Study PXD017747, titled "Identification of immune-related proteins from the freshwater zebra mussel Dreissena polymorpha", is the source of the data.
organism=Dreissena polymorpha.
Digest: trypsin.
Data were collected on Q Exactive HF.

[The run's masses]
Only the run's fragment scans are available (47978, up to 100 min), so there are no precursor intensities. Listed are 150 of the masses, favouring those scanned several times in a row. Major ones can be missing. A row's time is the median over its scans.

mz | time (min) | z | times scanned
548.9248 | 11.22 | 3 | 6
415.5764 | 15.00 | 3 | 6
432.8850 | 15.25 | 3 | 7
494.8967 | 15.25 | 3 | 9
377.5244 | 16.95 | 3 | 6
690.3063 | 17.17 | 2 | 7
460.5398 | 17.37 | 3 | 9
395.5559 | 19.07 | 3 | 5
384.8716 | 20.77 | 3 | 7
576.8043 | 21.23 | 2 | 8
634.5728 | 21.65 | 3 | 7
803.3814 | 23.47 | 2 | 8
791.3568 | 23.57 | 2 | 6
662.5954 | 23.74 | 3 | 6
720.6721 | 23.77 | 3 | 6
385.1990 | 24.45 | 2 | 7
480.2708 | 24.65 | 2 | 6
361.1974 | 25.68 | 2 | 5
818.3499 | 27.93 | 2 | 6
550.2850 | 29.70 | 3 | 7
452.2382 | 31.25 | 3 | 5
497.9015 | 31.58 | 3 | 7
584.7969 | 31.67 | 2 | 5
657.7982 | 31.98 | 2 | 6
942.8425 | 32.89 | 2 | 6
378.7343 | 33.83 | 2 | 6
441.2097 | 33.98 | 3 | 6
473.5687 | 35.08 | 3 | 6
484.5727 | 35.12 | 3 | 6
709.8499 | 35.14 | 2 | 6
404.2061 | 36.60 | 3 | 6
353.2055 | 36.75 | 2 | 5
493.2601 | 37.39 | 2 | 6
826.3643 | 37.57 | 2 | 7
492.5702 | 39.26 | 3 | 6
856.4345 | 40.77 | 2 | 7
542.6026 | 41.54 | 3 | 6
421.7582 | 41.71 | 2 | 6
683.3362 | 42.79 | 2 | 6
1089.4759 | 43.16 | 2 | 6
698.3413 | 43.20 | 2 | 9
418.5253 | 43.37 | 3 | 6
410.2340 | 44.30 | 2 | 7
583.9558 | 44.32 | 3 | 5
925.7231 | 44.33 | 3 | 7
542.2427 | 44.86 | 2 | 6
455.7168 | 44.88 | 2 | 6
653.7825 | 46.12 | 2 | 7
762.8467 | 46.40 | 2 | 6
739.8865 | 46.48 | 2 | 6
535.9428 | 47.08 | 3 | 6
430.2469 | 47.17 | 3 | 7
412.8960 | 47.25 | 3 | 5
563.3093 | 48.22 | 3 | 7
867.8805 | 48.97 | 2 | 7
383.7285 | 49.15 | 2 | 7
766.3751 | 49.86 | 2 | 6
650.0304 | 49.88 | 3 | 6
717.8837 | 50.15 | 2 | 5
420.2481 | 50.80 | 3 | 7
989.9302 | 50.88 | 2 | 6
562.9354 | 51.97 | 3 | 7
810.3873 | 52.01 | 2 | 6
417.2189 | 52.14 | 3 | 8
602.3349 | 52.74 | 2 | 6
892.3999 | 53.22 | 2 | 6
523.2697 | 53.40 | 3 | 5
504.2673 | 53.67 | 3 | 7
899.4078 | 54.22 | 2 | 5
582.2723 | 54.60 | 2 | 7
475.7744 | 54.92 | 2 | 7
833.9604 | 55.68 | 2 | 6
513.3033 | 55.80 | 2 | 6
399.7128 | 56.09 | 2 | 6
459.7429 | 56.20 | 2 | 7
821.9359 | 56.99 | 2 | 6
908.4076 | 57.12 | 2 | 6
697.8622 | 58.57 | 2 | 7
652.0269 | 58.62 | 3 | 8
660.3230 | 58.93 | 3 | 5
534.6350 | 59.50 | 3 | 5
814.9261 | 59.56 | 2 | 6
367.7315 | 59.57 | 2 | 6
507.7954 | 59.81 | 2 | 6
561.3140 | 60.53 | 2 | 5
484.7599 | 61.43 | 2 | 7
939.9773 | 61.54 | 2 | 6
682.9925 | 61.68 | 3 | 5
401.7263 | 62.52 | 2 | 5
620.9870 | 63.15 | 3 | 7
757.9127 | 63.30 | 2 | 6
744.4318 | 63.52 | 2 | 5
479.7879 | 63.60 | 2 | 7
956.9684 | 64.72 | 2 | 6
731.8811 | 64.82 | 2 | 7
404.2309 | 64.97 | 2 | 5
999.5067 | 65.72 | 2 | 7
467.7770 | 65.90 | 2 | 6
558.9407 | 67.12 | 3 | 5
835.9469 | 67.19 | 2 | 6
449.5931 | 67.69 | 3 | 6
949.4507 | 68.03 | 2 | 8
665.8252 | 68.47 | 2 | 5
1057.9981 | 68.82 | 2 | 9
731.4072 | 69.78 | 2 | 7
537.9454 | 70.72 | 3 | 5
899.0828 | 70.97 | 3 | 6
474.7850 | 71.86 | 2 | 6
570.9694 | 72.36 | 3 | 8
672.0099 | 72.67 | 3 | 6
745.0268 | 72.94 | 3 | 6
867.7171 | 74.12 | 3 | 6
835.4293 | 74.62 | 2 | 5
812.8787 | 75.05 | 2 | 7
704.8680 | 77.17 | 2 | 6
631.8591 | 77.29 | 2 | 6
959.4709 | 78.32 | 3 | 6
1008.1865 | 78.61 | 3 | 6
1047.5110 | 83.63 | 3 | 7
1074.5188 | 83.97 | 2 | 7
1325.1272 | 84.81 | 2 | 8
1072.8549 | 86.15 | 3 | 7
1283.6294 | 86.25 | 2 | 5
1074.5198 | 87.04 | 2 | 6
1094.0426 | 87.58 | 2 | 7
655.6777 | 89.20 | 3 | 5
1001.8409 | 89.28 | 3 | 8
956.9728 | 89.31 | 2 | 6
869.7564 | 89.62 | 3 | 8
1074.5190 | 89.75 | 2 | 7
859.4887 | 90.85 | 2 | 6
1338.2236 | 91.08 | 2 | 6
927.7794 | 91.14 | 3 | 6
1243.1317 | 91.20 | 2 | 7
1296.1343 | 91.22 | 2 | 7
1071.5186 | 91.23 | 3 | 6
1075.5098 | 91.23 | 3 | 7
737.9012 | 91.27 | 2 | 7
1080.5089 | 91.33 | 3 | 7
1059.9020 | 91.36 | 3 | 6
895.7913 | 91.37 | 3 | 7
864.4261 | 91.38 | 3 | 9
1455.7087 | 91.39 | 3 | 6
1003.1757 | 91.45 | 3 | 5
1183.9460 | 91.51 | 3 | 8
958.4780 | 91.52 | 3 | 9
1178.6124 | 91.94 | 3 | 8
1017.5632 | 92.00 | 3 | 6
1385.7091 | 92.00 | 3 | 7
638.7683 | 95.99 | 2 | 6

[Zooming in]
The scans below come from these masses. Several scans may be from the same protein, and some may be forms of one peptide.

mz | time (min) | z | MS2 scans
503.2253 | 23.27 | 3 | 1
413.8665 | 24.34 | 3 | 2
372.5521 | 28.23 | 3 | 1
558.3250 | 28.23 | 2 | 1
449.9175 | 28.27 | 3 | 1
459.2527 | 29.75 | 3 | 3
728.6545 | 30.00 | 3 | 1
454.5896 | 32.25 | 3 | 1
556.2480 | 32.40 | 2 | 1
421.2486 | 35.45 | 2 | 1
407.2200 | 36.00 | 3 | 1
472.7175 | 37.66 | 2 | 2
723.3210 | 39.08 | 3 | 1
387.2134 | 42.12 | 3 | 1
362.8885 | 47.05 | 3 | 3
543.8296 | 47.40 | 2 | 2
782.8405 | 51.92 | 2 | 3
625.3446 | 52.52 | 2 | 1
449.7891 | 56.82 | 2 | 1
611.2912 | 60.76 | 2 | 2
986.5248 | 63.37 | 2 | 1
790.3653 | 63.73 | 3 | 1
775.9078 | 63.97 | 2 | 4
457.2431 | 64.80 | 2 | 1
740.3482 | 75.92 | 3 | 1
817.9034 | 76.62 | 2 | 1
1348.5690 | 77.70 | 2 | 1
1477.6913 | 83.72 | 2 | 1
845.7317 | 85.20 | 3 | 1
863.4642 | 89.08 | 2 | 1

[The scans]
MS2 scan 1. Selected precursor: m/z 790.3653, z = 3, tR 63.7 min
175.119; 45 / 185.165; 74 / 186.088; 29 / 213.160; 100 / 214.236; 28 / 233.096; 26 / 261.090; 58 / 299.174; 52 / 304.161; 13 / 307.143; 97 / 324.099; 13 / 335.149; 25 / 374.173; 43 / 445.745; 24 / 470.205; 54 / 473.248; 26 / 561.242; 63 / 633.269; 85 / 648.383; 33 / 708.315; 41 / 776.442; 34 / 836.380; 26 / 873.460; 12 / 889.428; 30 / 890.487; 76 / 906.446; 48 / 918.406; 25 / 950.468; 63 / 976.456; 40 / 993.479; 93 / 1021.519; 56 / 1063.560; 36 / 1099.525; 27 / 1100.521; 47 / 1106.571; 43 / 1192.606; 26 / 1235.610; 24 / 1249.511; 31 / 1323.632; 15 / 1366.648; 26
Candidate peptides:
1. TRPQVDTWDFGNNGAFPEC[+57.0215]R isolated at M+2 (0.80)
2. TRPQVDTWDFGNN[+0.9840]GAFPEC[+57.0215]R isolated at M+1 (0.10)
A deamidated peptide is hard to tell from a heavier isotope of the unmodified one.
Protein: Uncharacterized protein (DPMN_153821, A0A9D4FQL9)
Annotated peaks (best match):
561.24  y4
1100.52  b9 13C
175.12  y1
708.32  y5
1099.53  b9
836.38  y7
335.15  y2

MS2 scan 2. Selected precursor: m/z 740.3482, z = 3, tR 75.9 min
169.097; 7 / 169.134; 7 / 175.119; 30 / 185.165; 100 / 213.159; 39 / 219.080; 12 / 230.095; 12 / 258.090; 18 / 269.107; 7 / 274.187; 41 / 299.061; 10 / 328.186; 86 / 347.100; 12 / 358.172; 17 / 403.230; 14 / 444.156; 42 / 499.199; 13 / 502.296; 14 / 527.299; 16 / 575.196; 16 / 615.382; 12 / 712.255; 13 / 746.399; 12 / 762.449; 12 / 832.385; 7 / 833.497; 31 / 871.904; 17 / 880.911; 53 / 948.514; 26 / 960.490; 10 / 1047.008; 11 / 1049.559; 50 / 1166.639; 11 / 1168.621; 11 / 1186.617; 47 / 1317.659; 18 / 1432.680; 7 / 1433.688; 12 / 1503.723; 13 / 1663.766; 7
Candidate peptides:
1. IVDMPC[+57.0215]ADMHTDAFLVEVR (0.99)
Protein: Cytosol aminopeptidase domain-containing protein (DPMN_170265, A0A9D4DXI0)
Annotated peaks:
185.17  a2
328.19  b3
880.91  y15^2
1049.56  y9
1186.62  y10
444.16  internal PC[+57.0215]AD
274.19  y2
213.16  b2
175.12  y1
948.51  y8
258.09  internal PC[+57.0215]
1317.66  y11
871.90  y15-18^2
575.20  internal PC[+57.0215]ADM
403.23  y3
502.30  y4
712.26  internal PC[+57.0215]ADMH
1503.72  y13
762.45  y6
230.10  internal PC[+57.0215]-28
347.10  internal C[+57.0215]AD
615.38  y5
1168.62  y10-18
1432.68  y12
1663.77  y14
832.39  y14^2
269.11  internal MH

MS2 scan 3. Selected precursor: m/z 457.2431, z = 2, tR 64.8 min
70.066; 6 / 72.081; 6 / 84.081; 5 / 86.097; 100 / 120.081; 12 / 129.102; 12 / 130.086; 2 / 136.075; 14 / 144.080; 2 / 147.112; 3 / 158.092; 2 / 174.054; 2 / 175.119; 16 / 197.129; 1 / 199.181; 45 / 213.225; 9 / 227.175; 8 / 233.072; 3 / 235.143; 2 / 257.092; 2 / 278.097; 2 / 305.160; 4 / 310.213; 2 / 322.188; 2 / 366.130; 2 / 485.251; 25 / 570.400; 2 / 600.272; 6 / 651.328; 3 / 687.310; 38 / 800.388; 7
Candidate peptides:
1. LLSDYFR (0.99)
Protein: ENPP1-3/EXOG-like endonuclease/phosphodiesterase domain-containing protein (DPMN_104842, A0A9D4HG39)
Annotated peaks:
86.10  imm(L/I)
199.18  a2
687.31  y5
485.25  y3
175.12  y1
136.08  imm(Y)
120.08  imm(F)
227.18  b2
800.39  y6
600.27  y4
305.16  y2-17
366.13  internal SDY
322.19  y2
158.09  y1-17

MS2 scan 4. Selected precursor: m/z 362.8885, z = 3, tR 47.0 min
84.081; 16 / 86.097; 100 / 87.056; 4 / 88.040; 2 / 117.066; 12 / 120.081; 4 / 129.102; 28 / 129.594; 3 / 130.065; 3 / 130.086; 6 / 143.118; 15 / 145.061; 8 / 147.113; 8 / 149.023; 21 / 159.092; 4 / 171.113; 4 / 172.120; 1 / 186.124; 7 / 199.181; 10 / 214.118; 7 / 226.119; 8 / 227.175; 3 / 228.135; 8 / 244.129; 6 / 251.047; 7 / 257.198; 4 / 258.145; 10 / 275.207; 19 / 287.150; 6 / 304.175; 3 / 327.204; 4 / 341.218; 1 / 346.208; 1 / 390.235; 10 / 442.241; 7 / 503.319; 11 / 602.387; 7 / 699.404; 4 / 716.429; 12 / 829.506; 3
Candidate peptides:
1. SGLINVLDKK (0.99)
Protein: C-type lectin domain-containing protein (DPMN_100975, A0A9D4LGP6)
Annotated peaks:
86.10  imm(L/I)
129.10  y1-18
275.21  y2
84.08  imm(K-17)
143.12  internal GL-28
117.07  a2
716.43  y6
503.32  y4
199.18  internal LI-28
258.15  b3
390.24  y3
147.11  y1
145.06  b2
228.14  internal IN
186.12  internal NV-28
602.39  y5
214.12  internal NV
130.09  y1-17
244.13  internal DK
327.20  internal INV
257.20  y2-18
171.11  internal GL
699.40  y6-17
87.06  imm(N)
129.59  y2-17^2
227.18  internal LI
829.51  y7
88.04  imm(D)
341.22  internal LIN

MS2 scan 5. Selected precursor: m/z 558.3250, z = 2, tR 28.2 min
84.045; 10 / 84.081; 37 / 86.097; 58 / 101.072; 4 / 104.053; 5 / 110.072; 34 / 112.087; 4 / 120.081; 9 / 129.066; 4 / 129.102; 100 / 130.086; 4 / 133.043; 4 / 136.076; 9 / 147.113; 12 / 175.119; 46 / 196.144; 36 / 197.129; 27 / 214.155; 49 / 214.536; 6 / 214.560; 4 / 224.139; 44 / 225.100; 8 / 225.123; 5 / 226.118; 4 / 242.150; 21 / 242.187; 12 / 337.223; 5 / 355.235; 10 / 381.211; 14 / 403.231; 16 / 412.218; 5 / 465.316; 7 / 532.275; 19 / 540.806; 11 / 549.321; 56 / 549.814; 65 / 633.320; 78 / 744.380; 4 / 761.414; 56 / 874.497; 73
Candidate peptides:
1. QLLKTEVER (0.99)
Protein: C-type lectin domain-containing protein (DPMN_100975, A0A9D4LGP6)
Annotated peaks:
633.32  y5
874.50  y7
549.81  p-17^2
86.10  imm(L/I)
761.41  y6
549.32  p-18^2
214.16  a2
175.12  y1
224.14  b2-18
84.08  imm(K-17)
242.15  b2
532.28  y4
403.23  y3
381.21  y6^2
242.19  internal LK
84.05  imm(E-18)
355.24  b3
465.32  b4-18
225.12  b2-17
337.22  b3-18
112.09  imm(R-17)
101.07  a1

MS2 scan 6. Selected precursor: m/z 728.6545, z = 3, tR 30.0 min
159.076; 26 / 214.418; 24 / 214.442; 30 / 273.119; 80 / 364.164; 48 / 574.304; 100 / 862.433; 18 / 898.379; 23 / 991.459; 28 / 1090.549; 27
Candidate peptides:
1. TGNVQC[+57.0215]M[+15.9949]GTEVEC[+57.0215]KPIGC[+57.0215]K (0.90)
Protein: Uncharacterized protein (DPMN_153821, A0A9D4FQL9)
Annotated peaks:
574.30  y5
273.12  b3
364.16  y3
991.46  y8
1090.55  y9
159.08  b2
898.38  y15-17^2
862.43  y7

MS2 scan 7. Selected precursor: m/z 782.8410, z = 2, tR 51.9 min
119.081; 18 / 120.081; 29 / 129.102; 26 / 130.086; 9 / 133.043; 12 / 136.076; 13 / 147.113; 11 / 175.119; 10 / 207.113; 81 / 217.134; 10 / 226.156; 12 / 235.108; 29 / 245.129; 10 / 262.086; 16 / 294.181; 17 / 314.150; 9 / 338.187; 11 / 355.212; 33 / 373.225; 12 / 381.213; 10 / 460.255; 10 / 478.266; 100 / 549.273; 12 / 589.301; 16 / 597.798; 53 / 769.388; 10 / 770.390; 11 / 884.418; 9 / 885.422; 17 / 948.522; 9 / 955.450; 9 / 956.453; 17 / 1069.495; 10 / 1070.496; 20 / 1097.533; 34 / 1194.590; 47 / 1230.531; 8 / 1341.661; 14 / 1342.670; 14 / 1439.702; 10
Candidate peptides:
1. SFTC[+57.0215]NADYQPSFK (0.99)
Protein: Uncharacterized protein (DPMN_153821, A0A9D4FQL9)
Annotated peaks:
478.27  y4
207.11  a2
120.08  imm(F)
235.11  b2
129.10  y1-18
294.18  y2
589.30  y5-17
262.09  internal TC[+57.0215]
136.08  imm(Y)
133.04  imm(C(cam))
147.11  y1
769.39  y6
460.26  y4-18
1069.50  y9
381.21  y3
130.09  y1-17
884.42  y7
955.45  y8

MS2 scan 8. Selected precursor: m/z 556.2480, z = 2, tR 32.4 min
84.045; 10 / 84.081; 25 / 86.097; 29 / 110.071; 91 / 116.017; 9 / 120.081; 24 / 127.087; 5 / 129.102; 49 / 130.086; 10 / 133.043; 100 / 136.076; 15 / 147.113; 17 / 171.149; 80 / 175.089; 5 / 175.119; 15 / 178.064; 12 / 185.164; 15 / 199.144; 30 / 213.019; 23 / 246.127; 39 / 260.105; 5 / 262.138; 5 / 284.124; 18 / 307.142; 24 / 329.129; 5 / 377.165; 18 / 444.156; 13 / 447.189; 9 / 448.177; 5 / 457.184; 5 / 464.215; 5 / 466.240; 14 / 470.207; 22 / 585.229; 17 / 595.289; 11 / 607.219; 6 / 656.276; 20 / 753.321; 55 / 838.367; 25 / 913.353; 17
Candidate peptides:
1. VVC[+57.0215]PADYC[+57.0215]K (0.99)
Protein: Uncharacterized protein (DPMN_153821, A0A9D4FQL9)
Annotated peaks:
133.04  imm(C(cam))
171.15  a2
753.32  y6
129.10  y1-18
199.14  b2
84.08  imm(K-17)
307.14  y2
470.21  y3
656.28  y5
284.12  internal PAD
377.17  y6^2
913.35  y7
585.23  y4
147.11  y1
136.08  imm(Y)
444.16  internal C[+57.0215]PAD
130.09  y1-17
447.19  internal PADY
607.22  internal PADYC[+57.0215]
329.13  internal C[+57.0215]PA
457.18  y7^2
448.18  y7-18^2

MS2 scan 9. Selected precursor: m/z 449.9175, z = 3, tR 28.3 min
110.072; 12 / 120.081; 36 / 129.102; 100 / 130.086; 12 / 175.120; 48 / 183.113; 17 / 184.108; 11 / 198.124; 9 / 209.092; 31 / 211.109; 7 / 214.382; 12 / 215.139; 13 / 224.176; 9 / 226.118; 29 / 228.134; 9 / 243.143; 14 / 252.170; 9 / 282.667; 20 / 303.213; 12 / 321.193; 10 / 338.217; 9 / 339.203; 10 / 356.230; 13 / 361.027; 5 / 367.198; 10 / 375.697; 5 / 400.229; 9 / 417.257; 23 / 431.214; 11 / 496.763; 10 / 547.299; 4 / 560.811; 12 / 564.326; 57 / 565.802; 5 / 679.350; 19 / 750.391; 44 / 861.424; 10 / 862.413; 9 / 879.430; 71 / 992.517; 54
Candidate peptides:
1. INKLEADFNKR (0.99)
Protein: C-type lectin domain-containing protein (DPMN_100975, A0A9D4LGP6)
Annotated peaks:
879.43  y7
564.33  y4
992.52  y8
175.12  y1
750.39  y6
120.08  imm(F)
417.26  y3
282.67  y4^2
679.35  y5
356.23  b3
303.21  y2
560.81  y9^2
431.21  y7-18^2
339.20  b3-17
496.76  y8^2
861.42  y7-18
228.13  b2
338.22  b3-18
400.23  y3-17
862.41  y7-17
211.11  b2-17
375.70  y6^2
547.30  y4-17

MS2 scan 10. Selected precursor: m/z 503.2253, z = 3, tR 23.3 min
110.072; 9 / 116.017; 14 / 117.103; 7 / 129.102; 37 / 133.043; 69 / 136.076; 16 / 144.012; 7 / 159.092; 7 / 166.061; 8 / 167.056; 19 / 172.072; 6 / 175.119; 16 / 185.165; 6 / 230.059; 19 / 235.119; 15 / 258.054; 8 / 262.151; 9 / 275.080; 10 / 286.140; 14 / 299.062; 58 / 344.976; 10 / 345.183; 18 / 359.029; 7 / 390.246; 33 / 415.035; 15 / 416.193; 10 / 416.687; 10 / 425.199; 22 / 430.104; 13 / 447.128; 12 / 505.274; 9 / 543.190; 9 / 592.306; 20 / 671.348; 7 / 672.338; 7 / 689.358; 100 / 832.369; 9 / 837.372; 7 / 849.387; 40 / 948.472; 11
Candidate peptides:
1. C[+57.0215]NGDLVC[+57.0215]PSDKSR (0.99)
Protein: Uncharacterized protein (DPMN_031327, A0A9D4RIZ7)
Annotated peaks:
689.36  y6
133.04  a1
849.39  y7
390.25  y3
425.20  y7^2
592.31  y5
345.18  y6^2
175.12  y1
286.14  internal GDL
430.10  b4-17
447.13  b4
416.19  y7-18^2
416.69  y7-17^2
275.08  b2
262.15  y2
505.27  y4
832.37  y7-17
543.19  b5-17
258.05  b2-17
672.34  y6-17
671.35  y6-18
172.07  internal NG

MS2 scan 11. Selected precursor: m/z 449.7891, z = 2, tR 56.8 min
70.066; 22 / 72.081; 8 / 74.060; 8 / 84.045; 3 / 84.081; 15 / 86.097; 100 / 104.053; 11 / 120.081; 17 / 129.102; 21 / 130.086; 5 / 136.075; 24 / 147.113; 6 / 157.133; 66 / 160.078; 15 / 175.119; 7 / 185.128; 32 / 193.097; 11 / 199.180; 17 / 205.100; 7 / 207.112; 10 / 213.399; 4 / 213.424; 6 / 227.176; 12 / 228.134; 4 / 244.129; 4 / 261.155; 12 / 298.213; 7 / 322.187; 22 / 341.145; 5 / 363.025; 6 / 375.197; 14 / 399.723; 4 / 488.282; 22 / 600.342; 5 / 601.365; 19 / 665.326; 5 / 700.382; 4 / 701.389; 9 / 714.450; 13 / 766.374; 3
Candidate peptides:
1. ALLLLNNK (0.99)
Protein: Ankyrin (DPMN_032706, A0A9D4RKC4)
Annotated peaks:
86.10  imm(L/I)
157.13  a2
185.13  b2
488.28  y4
129.10  y1-18
601.37  y5
199.18  internal LL-28
84.08  imm(K-17)
375.20  y3
714.45  y6
227.18  internal LL
261.16  y2
298.21  b3
147.11  y1
130.09  y1-17
228.13  internal LN
244.13  y2-17

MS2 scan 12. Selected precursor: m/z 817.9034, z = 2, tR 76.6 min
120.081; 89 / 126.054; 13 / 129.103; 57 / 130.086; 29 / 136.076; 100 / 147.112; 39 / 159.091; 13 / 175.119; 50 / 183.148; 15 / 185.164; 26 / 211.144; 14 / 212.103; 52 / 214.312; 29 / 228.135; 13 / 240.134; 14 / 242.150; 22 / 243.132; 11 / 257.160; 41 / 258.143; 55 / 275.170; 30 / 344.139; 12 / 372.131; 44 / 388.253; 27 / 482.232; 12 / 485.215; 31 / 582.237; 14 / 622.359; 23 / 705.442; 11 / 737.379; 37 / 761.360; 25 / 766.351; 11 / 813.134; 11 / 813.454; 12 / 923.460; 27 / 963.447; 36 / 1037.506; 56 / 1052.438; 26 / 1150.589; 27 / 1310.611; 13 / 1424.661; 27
Candidate peptides:
1. IPNC[+57.0215]LNWDAYLQK (0.99)
Protein: ENPP1-3/EXOG-like endonuclease/phosphodiesterase domain-containing protein (DPMN_104842, A0A9D4HG39)
Annotated peaks:
136.08  imm(Y)
129.10  y1-18
1037.51  y8
258.14  y2-17
212.10  internal PN
372.13  internal PNC[+57.0215]
257.16  y2-18
147.11  y1
737.38  y6
485.22  b4
275.17  y2
130.09  y1-17
923.46  y7
388.25  y3
1150.59  y9
1424.66  y11
761.36  y12^2
622.36  y5
242.15  internal LQ
183.15  a2
211.14  b2
228.14  internal LN
159.09  imm(W)
1310.61  y10

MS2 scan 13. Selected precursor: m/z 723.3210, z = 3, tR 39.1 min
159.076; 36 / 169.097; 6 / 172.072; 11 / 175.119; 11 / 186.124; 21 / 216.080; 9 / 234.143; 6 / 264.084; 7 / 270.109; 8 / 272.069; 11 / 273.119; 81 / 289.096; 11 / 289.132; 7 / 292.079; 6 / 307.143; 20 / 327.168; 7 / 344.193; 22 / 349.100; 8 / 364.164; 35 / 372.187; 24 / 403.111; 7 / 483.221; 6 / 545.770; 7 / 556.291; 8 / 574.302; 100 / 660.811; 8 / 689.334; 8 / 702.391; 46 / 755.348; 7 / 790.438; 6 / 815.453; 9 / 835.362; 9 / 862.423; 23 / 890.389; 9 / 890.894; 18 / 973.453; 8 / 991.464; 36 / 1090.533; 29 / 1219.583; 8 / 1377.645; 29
Compared with scan 6, the neutral mass is about 16.00 Da lighter. Shared peaks include that scan's b2, b3, y3, y5, y7, y8 and y9.
Candidate peptides:
1. TGNVQC[+57.0215]MGTEVEC[+57.0215]KPIGC[+57.0215]K (0.90)
Protein: Uncharacterized protein (DPMN_153821, A0A9D4FQL9)
Annotated peaks:
574.30  y5
273.12  b3
702.39  y6
991.46  y8
159.08  b2
364.16  y3
1377.65  y12
1090.53  y9
372.19  b4
862.42  y7
344.19  a4
307.14  y2
890.89  y15-17^2 13C
289.10  internal QC[+57.0215]
172.07  internal GN
890.39  y15-17^2
1219.58  y10
973.45  y8-18
689.33  y12^2
349.10  internal C[+57.0215]MG
660.81  y11^2
289.13  y2-18
264.08  internal C[+57.0215]M-28
545.77  y9^2
483.22  b5-17
292.08  internal C[+57.0215]M

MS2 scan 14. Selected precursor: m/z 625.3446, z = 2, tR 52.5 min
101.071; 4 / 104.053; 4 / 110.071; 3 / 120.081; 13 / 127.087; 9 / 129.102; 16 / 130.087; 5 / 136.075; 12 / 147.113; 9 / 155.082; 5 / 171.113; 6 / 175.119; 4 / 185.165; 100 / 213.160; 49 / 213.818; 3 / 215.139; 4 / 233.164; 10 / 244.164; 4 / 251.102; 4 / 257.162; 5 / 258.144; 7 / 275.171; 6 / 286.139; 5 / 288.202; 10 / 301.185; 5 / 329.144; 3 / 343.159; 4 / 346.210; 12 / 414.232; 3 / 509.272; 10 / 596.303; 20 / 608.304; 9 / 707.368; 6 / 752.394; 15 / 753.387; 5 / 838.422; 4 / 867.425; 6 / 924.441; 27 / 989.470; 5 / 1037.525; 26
Candidate peptides:
1. LVLGDGVSYAQK (0.99)
Protein: Cytosol aminopeptidase domain-containing protein (DPMN_170265, A0A9D4DXI0)
Annotated peaks:
185.17  a2
213.16  b2
924.44  y9
1037.53  y10
596.30  y5
129.10  y1-18
752.39  y7
136.08  imm(Y)
346.21  y3
509.27  y4
147.11  y1
258.14  y2-17
867.43  y8
275.17  y2
171.11  internal LG
257.16  y2-18
286.14  internal LGD
130.09  y1-17
101.07  imm(Q)
251.10  internal SY
343.16  internal LGDG
329.14  internal GDGV

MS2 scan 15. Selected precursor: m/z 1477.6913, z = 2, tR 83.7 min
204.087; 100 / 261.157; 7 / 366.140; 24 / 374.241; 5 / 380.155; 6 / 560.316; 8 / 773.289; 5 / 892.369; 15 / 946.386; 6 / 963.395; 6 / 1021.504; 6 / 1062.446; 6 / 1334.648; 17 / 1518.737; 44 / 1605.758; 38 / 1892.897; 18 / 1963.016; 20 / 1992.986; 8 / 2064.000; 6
Candidate peptides:
1. VDEDTFNAAVSSLSPSPTDTC[+57.0215]SLWLNK (0.90)
Protein: Cytosol aminopeptidase domain-containing protein (DPMN_170265, A0A9D4DXI0)
Annotated peaks:
1518.74  y13
1605.76  y14
1892.90  y17
1334.65  y11
892.37  b8
560.32  y4
261.16  y2
946.39  b9-17
963.40  b9
1021.50  y8
374.24  y3

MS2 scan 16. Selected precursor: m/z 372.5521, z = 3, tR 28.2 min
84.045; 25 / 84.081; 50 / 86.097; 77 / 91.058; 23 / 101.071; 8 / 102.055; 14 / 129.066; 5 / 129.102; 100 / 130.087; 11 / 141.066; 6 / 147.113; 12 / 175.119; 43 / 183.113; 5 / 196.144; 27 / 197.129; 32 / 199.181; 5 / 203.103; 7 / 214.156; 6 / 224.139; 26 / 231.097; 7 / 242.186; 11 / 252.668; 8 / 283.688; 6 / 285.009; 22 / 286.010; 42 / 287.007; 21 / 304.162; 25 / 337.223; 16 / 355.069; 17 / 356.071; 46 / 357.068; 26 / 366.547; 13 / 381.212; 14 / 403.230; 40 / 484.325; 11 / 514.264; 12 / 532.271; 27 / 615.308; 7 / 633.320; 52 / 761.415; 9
Same neutral mass as scan 5, at another charge and at about the same time. Recurring here: scan 5's y1, y3, y4, y5, y6 and y6^2.
Candidate peptides:
1. QLLKTEVER (0.99)
Protein: C-type lectin domain-containing protein (DPMN_100975, A0A9D4LGP6)
Annotated peaks:
86.10  imm(L/I)
633.32  y5
84.08  imm(K-17)
175.12  y1
403.23  y3
532.27  y4
224.14  b2-18
304.16  y2
84.05  imm(E-18)
337.22  b3-18
102.06  imm(E)
381.21  y6^2
366.55  p-18^3
514.26  y4-18
242.19  internal LK
761.42  y6
101.07  a1
615.31  y5-18
203.10  internal TE-28
231.10  internal TE
214.16  a2
283.69  b5-18^2

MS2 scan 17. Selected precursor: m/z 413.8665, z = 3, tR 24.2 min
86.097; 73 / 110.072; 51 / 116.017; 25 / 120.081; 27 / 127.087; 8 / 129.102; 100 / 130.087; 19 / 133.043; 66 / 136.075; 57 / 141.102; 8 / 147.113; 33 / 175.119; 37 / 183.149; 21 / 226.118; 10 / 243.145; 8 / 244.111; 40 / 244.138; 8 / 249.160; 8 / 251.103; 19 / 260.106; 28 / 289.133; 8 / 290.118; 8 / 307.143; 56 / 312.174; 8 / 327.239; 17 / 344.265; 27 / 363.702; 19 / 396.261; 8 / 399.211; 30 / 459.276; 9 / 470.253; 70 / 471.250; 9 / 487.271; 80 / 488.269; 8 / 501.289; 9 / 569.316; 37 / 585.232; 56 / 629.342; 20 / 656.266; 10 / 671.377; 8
Against scan 8, the neutral mass is about 128.10 Da heavier. The peaks in common include scan 8's y1, y2, y4 and y5. Moved by the same mass: that scan's b2 to 327.24 (b3 here).
Candidate peptides:
1. KVVC[+57.0215]PADYC[+57.0215]K (0.99)
Protein: Uncharacterized protein (DPMN_153821, A0A9D4FQL9)
Annotated peaks:
129.10  y1-18
487.27  b4
133.04  imm(C(cam))
136.08  imm(Y)
307.14  y2
585.23  y4
147.11  y1
130.09  y1-17
327.24  b3
656.27  y5
459.28  a4
289.13  y2-18
244.14  b4^2
290.12  y2-17

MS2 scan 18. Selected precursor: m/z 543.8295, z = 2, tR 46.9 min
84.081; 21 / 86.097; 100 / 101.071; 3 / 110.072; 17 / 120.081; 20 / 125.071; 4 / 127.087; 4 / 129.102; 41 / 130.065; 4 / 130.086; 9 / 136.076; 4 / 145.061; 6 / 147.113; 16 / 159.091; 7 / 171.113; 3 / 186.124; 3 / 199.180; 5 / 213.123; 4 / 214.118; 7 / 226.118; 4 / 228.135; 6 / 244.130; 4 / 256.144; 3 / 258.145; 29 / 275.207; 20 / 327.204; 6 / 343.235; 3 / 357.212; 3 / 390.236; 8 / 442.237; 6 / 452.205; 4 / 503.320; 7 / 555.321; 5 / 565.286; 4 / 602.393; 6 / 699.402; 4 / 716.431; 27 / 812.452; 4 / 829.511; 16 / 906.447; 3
Same neutral mass as scan 4, at another charge and at about the same time. The peaks in common include scan 4's b3, y1, y2, y3, y4, y5, y6 and y7.
Candidate peptides:
1. SGLINVLDKK (0.99)
Protein: C-type lectin domain-containing protein (DPMN_100975, A0A9D4LGP6)
Annotated peaks:
86.10  imm(L/I)
129.10  y1-18
258.15  b3
716.43  y6
84.08  imm(K-17)
275.21  y2
147.11  y1
829.51  y7
130.09  y1-17
390.24  y3
503.32  y4
214.12  internal NV
327.20  internal INV
228.14  internal IN
602.39  y5
145.06  b2
244.13  internal DK
812.45  b8
699.40  y6-17
186.12  internal NV-28
171.11  internal GL
357.21  internal LDK

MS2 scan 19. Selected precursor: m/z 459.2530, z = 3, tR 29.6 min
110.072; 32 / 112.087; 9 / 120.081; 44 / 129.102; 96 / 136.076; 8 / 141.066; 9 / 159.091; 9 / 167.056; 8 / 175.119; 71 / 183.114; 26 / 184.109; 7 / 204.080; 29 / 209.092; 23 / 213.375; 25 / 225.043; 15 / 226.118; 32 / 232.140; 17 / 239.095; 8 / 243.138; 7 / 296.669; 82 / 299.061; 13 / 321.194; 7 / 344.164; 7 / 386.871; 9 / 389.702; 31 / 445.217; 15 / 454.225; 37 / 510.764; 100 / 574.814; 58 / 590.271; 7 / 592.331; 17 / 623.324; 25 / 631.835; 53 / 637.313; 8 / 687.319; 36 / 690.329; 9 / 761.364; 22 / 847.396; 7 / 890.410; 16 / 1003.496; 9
Candidate peptides:
1. INKLEADFNRR (0.99)
Protein: C-type lectin domain-containing protein (DPMN_100975, A0A9D4LGP6)
Annotated peaks:
510.76  y8^2
296.67  y4^2
175.12  y1
574.81  y9^2
631.84  y10^2
120.08  imm(F)
454.23  y7^2
389.70  y6^2
623.32  y10-17^2
761.36  y6-17
592.33  y4
890.41  y7-17
445.22  y7-18^2
112.09  imm(R-17)
1003.50  y8-17
690.33  y5-17

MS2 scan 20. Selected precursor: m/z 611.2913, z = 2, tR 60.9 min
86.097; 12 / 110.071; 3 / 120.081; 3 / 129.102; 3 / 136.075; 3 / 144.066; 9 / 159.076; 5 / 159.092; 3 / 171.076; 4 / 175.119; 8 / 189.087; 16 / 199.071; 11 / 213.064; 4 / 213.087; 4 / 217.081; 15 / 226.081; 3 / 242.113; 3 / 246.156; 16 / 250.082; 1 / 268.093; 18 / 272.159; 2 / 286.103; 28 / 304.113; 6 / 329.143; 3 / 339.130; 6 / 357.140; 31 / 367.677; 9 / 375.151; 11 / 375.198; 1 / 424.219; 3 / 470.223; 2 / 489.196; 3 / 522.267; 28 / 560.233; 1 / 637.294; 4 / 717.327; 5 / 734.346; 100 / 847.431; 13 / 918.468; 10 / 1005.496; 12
Candidate peptides:
1. DTSALPDFEAR (0.99)
Protein: C-type lectin domain-containing protein (DPMN_100975, A0A9D4LGP6)
Annotated peaks:
734.35  y6
357.14  b4-18
286.10  b3-18
522.27  y4
246.16  y2
189.09  a2
217.08  b2
847.43  y7
1005.50  y9
86.10  imm(L/I)
375.15  b4
199.07  b2-18
918.47  y8
367.68  y6^2
175.12  y1
304.11  b3
717.33  y6-17
159.08  internal SA
637.29  y5
213.09  internal PD
489.20  internal PDFE
120.08  imm(F)
424.22  y7^2
470.22  b5-18
272.16  internal SAL
375.20  y3
560.23  internal PDFEA

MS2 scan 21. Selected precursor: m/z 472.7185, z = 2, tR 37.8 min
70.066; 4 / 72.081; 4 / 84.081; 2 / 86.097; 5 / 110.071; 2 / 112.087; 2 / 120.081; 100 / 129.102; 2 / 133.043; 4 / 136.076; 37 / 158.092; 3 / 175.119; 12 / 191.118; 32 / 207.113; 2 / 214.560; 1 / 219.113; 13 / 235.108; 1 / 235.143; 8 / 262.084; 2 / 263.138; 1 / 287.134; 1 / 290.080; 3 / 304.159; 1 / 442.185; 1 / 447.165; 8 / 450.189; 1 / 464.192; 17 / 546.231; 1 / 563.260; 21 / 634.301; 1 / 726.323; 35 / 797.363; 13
Candidate peptides:
1. FAYVC[+57.0215]ER (0.99)
Protein: C-type lectin domain-containing protein (DPMN_100975, A0A9D4LGP6)
Annotated peaks:
120.08  imm(F)
136.08  imm(Y)
726.32  y5
191.12  a2
563.26  y4
464.19  y3
219.11  b2
797.36  y6
175.12  y1
447.17  y3-17
235.14  internal YV-28
133.04  imm(C(cam))
72.08  imm(V)
290.08  internal C[+57.0215]E
158.09  y1-17
207.11  internal AY-28
112.09  imm(R-17)
262.08  internal C[+57.0215]E-28
287.13  y2-17
263.14  internal YV
304.16  y2
546.23  y4-17
235.11  internal AY

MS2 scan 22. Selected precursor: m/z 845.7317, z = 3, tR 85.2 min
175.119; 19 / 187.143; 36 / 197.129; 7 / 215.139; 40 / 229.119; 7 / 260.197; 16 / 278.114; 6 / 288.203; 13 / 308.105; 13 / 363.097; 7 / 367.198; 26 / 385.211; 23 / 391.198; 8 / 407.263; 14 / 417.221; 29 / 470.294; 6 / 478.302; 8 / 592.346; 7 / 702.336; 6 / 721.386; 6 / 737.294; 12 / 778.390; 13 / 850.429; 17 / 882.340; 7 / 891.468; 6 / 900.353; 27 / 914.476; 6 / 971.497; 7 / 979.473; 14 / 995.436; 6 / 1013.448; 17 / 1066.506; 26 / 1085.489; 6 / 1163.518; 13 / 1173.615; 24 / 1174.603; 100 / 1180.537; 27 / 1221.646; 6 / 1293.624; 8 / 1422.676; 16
Candidate peptides:
1. FC[+57.0215]SDIGGYLVEINSEEENAFIK isolated at M+1 (0.99)
Protein: C-type lectin domain-containing protein (DPMN_100975, A0A9D4LGP6)
Annotated peaks:
1180.54  y10
900.35  b8
1066.51  y9
850.43  y7
1013.45  b9
260.20  y2
1422.68  y12
979.47  y8
407.26  y3
308.11  b2
1163.52  y10-17
737.29  b7
1293.62  y11
478.30  y4
391.20  internal IGGY
592.35  y5
363.10  internal C[+57.0215]SD
882.34  b8-18
721.39  y6
278.11  internal GGY
995.44  b9-18

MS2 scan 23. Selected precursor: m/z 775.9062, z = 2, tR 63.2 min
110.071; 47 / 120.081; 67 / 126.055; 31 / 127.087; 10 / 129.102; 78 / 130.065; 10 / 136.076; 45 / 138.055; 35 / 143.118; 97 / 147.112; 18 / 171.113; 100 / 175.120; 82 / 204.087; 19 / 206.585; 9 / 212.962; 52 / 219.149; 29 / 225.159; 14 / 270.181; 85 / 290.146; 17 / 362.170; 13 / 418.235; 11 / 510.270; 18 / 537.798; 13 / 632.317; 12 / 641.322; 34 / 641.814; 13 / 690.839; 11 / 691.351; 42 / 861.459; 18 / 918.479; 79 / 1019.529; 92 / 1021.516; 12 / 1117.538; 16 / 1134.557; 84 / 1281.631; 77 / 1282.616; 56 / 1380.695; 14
Candidate peptides:
1. GIVFDTGGLC[+57.0215]IKDR (0.99)
Protein: Cytosol aminopeptidase domain-containing protein (DPMN_170265, A0A9D4DXI0)
Annotated peaks:
171.11  b2
143.12  a2
1019.53  y9
270.18  b3
1134.56  y10
175.12  y1
918.48  y8
1281.63  y11
120.08  imm(F)
691.35  y5
641.32  y11^2
861.46  y7
510.27  y9^2
290.15  y2
1117.54  y10-17
1380.70  y12
362.17  internal VFD
632.32  y11-18^2
418.24  y3
690.84  y12^2

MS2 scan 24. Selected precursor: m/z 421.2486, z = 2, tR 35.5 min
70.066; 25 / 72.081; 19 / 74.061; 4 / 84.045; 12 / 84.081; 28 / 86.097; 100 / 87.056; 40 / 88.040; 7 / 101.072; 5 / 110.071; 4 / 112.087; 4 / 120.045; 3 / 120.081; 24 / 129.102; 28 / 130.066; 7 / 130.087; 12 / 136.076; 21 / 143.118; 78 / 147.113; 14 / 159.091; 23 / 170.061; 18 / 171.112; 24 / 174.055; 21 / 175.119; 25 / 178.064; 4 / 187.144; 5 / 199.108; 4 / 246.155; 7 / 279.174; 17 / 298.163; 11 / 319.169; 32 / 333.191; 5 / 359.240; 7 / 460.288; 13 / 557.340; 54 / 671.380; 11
Candidate peptides:
1. GLNPTLAR (0.99)
Protein: ENPP1-3/EXOG-like endonuclease/phosphodiesterase domain-containing protein (DPMN_104842, A0A9D4HG39)
Annotated peaks:
86.10  imm(L/I)
143.12  a2
557.34  y5
87.06  imm(N)
175.12  y1
70.07  imm(P)
171.11  b2
279.17  y5^2
460.29  y4
671.38  y6
359.24  y3
246.16  y2
199.11  internal PT
74.06  imm(T)
112.09  imm(R-17)

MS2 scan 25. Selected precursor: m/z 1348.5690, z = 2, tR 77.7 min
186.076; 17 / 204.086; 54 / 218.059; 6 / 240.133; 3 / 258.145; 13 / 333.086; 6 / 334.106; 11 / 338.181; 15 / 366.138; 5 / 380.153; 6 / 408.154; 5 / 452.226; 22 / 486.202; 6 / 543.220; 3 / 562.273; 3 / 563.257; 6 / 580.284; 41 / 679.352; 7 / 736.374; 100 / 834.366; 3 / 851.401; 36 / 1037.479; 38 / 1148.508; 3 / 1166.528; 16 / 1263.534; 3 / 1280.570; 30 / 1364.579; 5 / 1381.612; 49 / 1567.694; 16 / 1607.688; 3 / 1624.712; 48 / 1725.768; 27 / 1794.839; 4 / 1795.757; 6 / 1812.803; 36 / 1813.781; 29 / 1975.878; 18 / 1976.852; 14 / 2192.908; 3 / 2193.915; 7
Candidate peptides:
1. GISMDGC[+57.0215]YSTGWTNEWDGVQNYR (0.90)
Protein: Dermatopontin (DPMN_014567, A0A9D4N9X5)
Annotated peaks:
736.37  y6
1381.61  y11
1624.71  y13
580.28  y4
1037.48  y8
851.40  y7
1812.80  y15
1280.57  y10
1725.77  y14
452.23  y3
1975.88  y16
1567.69  y12
1166.53  y9
338.18  y2
258.15  b3
334.11  internal SMD
2193.92  y18 13C
679.35  y5
218.06  internal GC[+57.0215]
486.20  b5-18
563.26  y4-17
1795.76  y15-17
333.09  internal DGC[+57.0215]
1364.58  y11-17
1607.69  y13-17
1148.51  y9-18
1263.53  y10-17
240.13  b3-18
2192.91  y18
834.37  y7-17
562.27  y4-18
543.22  b6-18

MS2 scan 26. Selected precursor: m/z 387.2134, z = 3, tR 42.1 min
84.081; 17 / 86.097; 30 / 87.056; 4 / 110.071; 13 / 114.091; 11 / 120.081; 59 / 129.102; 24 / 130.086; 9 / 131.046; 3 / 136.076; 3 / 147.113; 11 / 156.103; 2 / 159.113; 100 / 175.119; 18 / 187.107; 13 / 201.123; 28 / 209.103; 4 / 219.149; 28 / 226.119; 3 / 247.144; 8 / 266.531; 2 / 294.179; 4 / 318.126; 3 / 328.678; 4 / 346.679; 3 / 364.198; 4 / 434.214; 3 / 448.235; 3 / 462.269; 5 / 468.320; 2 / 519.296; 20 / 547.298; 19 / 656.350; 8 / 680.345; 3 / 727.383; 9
Candidate peptides:
1. SVFVAHGPAFK (0.99)
Protein: ENPP1-3/EXOG-like endonuclease/phosphodiesterase domain-containing protein (DPMN_104842, A0A9D4HG39)
Annotated peaks:
159.11  a2
120.08  imm(F)
219.15  internal VF-28
129.10  y1-18
519.30  y5
84.08  imm(K-17)
110.07  imm(H)
187.11  b2
147.11  y1
130.09  y1-17
727.38  y7
247.14  internal VF
656.35  y6
462.27  y4
328.68  y6^2
209.10  internal AH
294.18  y2
364.20  y7^2
680.35  b7-18
226.12  internal GPA

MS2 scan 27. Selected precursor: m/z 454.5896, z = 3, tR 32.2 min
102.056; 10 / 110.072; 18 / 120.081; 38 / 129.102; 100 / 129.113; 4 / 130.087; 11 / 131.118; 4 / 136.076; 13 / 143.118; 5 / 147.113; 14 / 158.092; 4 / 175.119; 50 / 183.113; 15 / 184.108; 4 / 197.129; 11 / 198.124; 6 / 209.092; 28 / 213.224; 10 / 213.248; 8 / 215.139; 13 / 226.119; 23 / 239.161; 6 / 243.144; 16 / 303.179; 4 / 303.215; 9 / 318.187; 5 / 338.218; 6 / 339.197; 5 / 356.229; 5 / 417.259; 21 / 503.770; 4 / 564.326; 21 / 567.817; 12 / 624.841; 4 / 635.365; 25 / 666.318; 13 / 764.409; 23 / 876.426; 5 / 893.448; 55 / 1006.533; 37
Candidate peptides: none found

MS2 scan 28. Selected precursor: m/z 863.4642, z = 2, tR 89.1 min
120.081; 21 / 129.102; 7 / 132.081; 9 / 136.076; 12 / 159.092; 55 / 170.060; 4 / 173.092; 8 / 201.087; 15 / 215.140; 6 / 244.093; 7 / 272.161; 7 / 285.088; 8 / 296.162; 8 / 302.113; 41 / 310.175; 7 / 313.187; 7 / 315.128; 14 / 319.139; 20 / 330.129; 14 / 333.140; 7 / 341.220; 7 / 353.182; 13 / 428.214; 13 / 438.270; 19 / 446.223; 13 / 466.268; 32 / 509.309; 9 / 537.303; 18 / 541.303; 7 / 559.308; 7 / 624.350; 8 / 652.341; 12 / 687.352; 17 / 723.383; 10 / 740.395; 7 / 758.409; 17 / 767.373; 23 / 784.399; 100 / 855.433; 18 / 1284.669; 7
Candidate peptides:
1. SSSALLQAIAPPTGIWN (0.99)
Protein: Cytosol aminopeptidase domain-containing protein (DPMN_170265, A0A9D4DXI0)
Annotated peaks:
784.40  y7
159.09  imm(W)
302.11  y2-17
466.27  internal PPTGI
767.37  y7-17
319.14  y2
855.43  y8
687.35  y6
758.41  b8
315.13  b4-18
446.22  b5
353.18  internal PPTG
428.21  b5-18
652.34  internal PPTGIW
296.16  internal PPT
559.31  b6
333.14  b4
313.19  internal LQA
244.09  b3-18
740.40  b8-18
272.16  internal SAL
541.30  b6-18

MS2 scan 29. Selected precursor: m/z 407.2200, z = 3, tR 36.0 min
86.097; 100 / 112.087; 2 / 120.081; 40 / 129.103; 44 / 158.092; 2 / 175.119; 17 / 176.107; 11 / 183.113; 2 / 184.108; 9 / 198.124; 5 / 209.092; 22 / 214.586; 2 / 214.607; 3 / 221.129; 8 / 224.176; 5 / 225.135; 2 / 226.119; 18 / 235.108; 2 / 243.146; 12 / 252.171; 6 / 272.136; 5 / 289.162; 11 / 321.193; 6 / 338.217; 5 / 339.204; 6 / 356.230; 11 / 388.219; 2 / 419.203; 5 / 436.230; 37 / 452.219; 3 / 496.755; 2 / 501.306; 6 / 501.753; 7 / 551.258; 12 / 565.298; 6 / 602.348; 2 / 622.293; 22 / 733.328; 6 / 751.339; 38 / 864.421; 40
Against scan 19, the neutral mass is about 156.10 Da lighter. Recurring here: scan 19's y1. Moved by the same mass, divided by the ion's charge: scan 19's y4 to 436.23 (y3 here), y9^2 to 496.76 (y8^2 here).
Candidate peptides:
1. INKLEADFNR (0.99)
Protein: C-type lectin domain-containing protein (DPMN_100975, A0A9D4LGP6)
Annotated peaks:
86.10  imm(L/I)
120.08  imm(F)
864.42  y7
751.34  y6
436.23  y3
622.29  y5
175.12  y1
243.15  internal NK
551.26  y4
289.16  y2
356.23  b3
339.20  b3-17
733.33  y6-18
272.14  y2-17
419.20  y3-17
338.22  b3-18
112.09  imm(R-17)
496.76  y8^2
158.09  y1-17

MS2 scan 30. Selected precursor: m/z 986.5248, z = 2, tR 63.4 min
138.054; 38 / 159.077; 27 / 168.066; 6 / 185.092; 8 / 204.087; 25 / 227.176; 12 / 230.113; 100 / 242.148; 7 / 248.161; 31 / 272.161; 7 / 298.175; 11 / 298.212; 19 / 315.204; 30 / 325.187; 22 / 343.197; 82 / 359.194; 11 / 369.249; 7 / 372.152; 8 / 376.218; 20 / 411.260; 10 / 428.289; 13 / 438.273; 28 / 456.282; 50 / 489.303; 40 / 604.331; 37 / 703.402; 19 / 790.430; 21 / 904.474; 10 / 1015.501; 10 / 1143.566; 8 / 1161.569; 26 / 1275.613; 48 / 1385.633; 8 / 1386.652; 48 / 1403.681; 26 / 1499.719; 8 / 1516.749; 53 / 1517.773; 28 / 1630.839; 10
Candidate peptides:
1. SAALLLQNEQNSVDLQTK (0.99)
Protein: Ankyrin (DPMN_032706, A0A9D4RKC4)
Annotated peaks:
230.11  b3
343.20  b4
1516.75  y13
456.28  b5
1386.65  y12-17
1275.61  y11
489.30  y4
604.33  y5
248.16  y2
315.20  a4
438.27  b5-18
159.08  b2
1161.57  y10
1403.68  y12
325.19  b4-18
790.43  y7
376.22  y3
703.40  y6
298.21  internal ALL
428.29  a5
227.18  internal LL
359.19  y3-17
904.47  y8
1015.50  y9-17
372.15  internal QNE
1143.57  y10-18
1499.72  y13-17
242.15  internal LQ
369.25  internal AALL

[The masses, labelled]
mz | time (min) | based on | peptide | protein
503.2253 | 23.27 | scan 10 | C[+57.0215]NGDLVC[+57.0215]PSDKSR | Uncharacterized protein (A0A9D4RIZ7)
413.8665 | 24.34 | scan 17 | KVVC[+57.0215]PADYC[+57.0215]K | Uncharacterized protein (A0A9D4FQL9)
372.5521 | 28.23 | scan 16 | QLLKTEVER | C-type lectin domain-containing protein (A0A9D4LGP6)
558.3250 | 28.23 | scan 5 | QLLKTEVER | C-type lectin domain-containing protein (A0A9D4LGP6)
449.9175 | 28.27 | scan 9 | INKLEADFNKR | C-type lectin domain-containing protein (A0A9D4LGP6)
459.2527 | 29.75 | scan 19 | INKLEADFNRR | C-type lectin domain-containing protein (A0A9D4LGP6)
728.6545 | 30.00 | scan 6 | TGNVQC[+57.0215]M[+15.9949]GTEVEC[+57.0215]KPIGC[+57.0215]K | Uncharacterized protein (A0A9D4FQL9)
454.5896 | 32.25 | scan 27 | unlabelled | -
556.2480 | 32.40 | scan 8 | VVC[+57.0215]PADYC[+57.0215]K | Uncharacterized protein (A0A9D4FQL9)
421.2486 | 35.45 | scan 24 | GLNPTLAR | ENPP1-3/EXOG-like endonuclease/phosphodiesterase domain-containing protein (A0A9D4HG39)
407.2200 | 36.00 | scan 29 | INKLEADFNR | C-type lectin domain-containing protein (A0A9D4LGP6)
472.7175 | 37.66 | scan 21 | FAYVC[+57.0215]ER | C-type lectin domain-containing protein (A0A9D4LGP6)
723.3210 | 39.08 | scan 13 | TGNVQC[+57.0215]MGTEVEC[+57.0215]KPIGC[+57.0215]K | Uncharacterized protein (A0A9D4FQL9)
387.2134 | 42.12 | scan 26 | SVFVAHGPAFK | ENPP1-3/EXOG-like endonuclease/phosphodiesterase domain-containing protein (A0A9D4HG39)
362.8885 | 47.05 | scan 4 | SGLINVLDKK | C-type lectin domain-containing protein (A0A9D4LGP6)
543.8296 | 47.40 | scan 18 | SGLINVLDKK | C-type lectin domain-containing protein (A0A9D4LGP6)
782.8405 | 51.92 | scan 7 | SFTC[+57.0215]NADYQPSFK | Uncharacterized protein (A0A9D4FQL9)
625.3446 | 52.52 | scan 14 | LVLGDGVSYAQK | Cytosol aminopeptidase domain-containing protein (A0A9D4DXI0)
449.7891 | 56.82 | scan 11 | ALLLLNNK | Ankyrin (A0A9D4RKC4)
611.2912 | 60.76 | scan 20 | DTSALPDFEAR | C-type lectin domain-containing protein (A0A9D4LGP6)
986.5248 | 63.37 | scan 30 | SAALLLQNEQNSVDLQTK | Ankyrin (A0A9D4RKC4)
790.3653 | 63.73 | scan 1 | TRPQVDTWDFGNNGAFPEC[+57.0215]R isolated at M+2 (uncertain) | Uncharacterized protein (A0A9D4FQL9)
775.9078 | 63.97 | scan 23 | GIVFDTGGLC[+57.0215]IKDR | Cytosol aminopeptidase domain-containing protein (A0A9D4DXI0)
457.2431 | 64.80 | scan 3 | LLSDYFR | ENPP1-3/EXOG-like endonuclease/phosphodiesterase domain-containing protein (A0A9D4HG39)
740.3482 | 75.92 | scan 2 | IVDMPC[+57.0215]ADMHTDAFLVEVR | Cytosol aminopeptidase domain-containing protein (A0A9D4DXI0)
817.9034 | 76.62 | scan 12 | IPNC[+57.0215]LNWDAYLQK | ENPP1-3/EXOG-like endonuclease/phosphodiesterase domain-containing protein (A0A9D4HG39)
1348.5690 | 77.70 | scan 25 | GISMDGC[+57.0215]YSTGWTNEWDGVQNYR | Dermatopontin (A0A9D4N9X5)
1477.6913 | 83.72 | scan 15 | VDEDTFNAAVSSLSPSPTDTC[+57.0215]SLWLNK | Cytosol aminopeptidase domain-containing protein (A0A9D4DXI0)
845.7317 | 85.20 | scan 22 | FC[+57.0215]SDIGGYLVEINSEEENAFIK isolated at M+1 | C-type lectin domain-containing protein (A0A9D4LGP6)
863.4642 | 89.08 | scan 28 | SSSALLQAIAPPTGIWN | Cytosol aminopeptidase domain-containing protein (A0A9D4DXI0)

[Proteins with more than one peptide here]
- Scans 1, 6, 7, 8, 13 and 17: 5 peptides of Uncharacterized protein (DPMN_153821, A0A9D4FQL9). These scans cover residues 408-420, 439-457 and 521-550 of its 873 residues.
- Scans 2, 14, 15, 23 and 28: 5 peptides of Cytosol aminopeptidase domain-containing protein (DPMN_170265, A0A9D4DXI0). These scans cover residues 46-72, 180-198, 257-270, 343-354 and 487-503 of its 503 residues.
- Scans 3, 12, 24 and 26: 4 peptides of ENPP1-3/EXOG-like endonuclease/phosphodiesterase domain-containing protein (DPMN_104842, A0A9D4HG39). These scans cover residues 853-860, 1166-1176, 1460-1472 and 1997-2003 of its 2234 residues.
- Scans 4, 5, 9, 16, 18, 19, 20, 21, 22 and 29: 8 peptides of C-type lectin domain-containing protein (DPMN_100975, A0A9D4LGP6). These scans cover residues 20-29, 104-112, 306-316, 323-344, 379-400 and 476-482 of its 485 residues.
- Scans 11 and 30: 2 peptides of Ankyrin (DPMN_032706, A0A9D4RKC4). These scans cover residues 192-209 and 590-597 of its 1138 residues.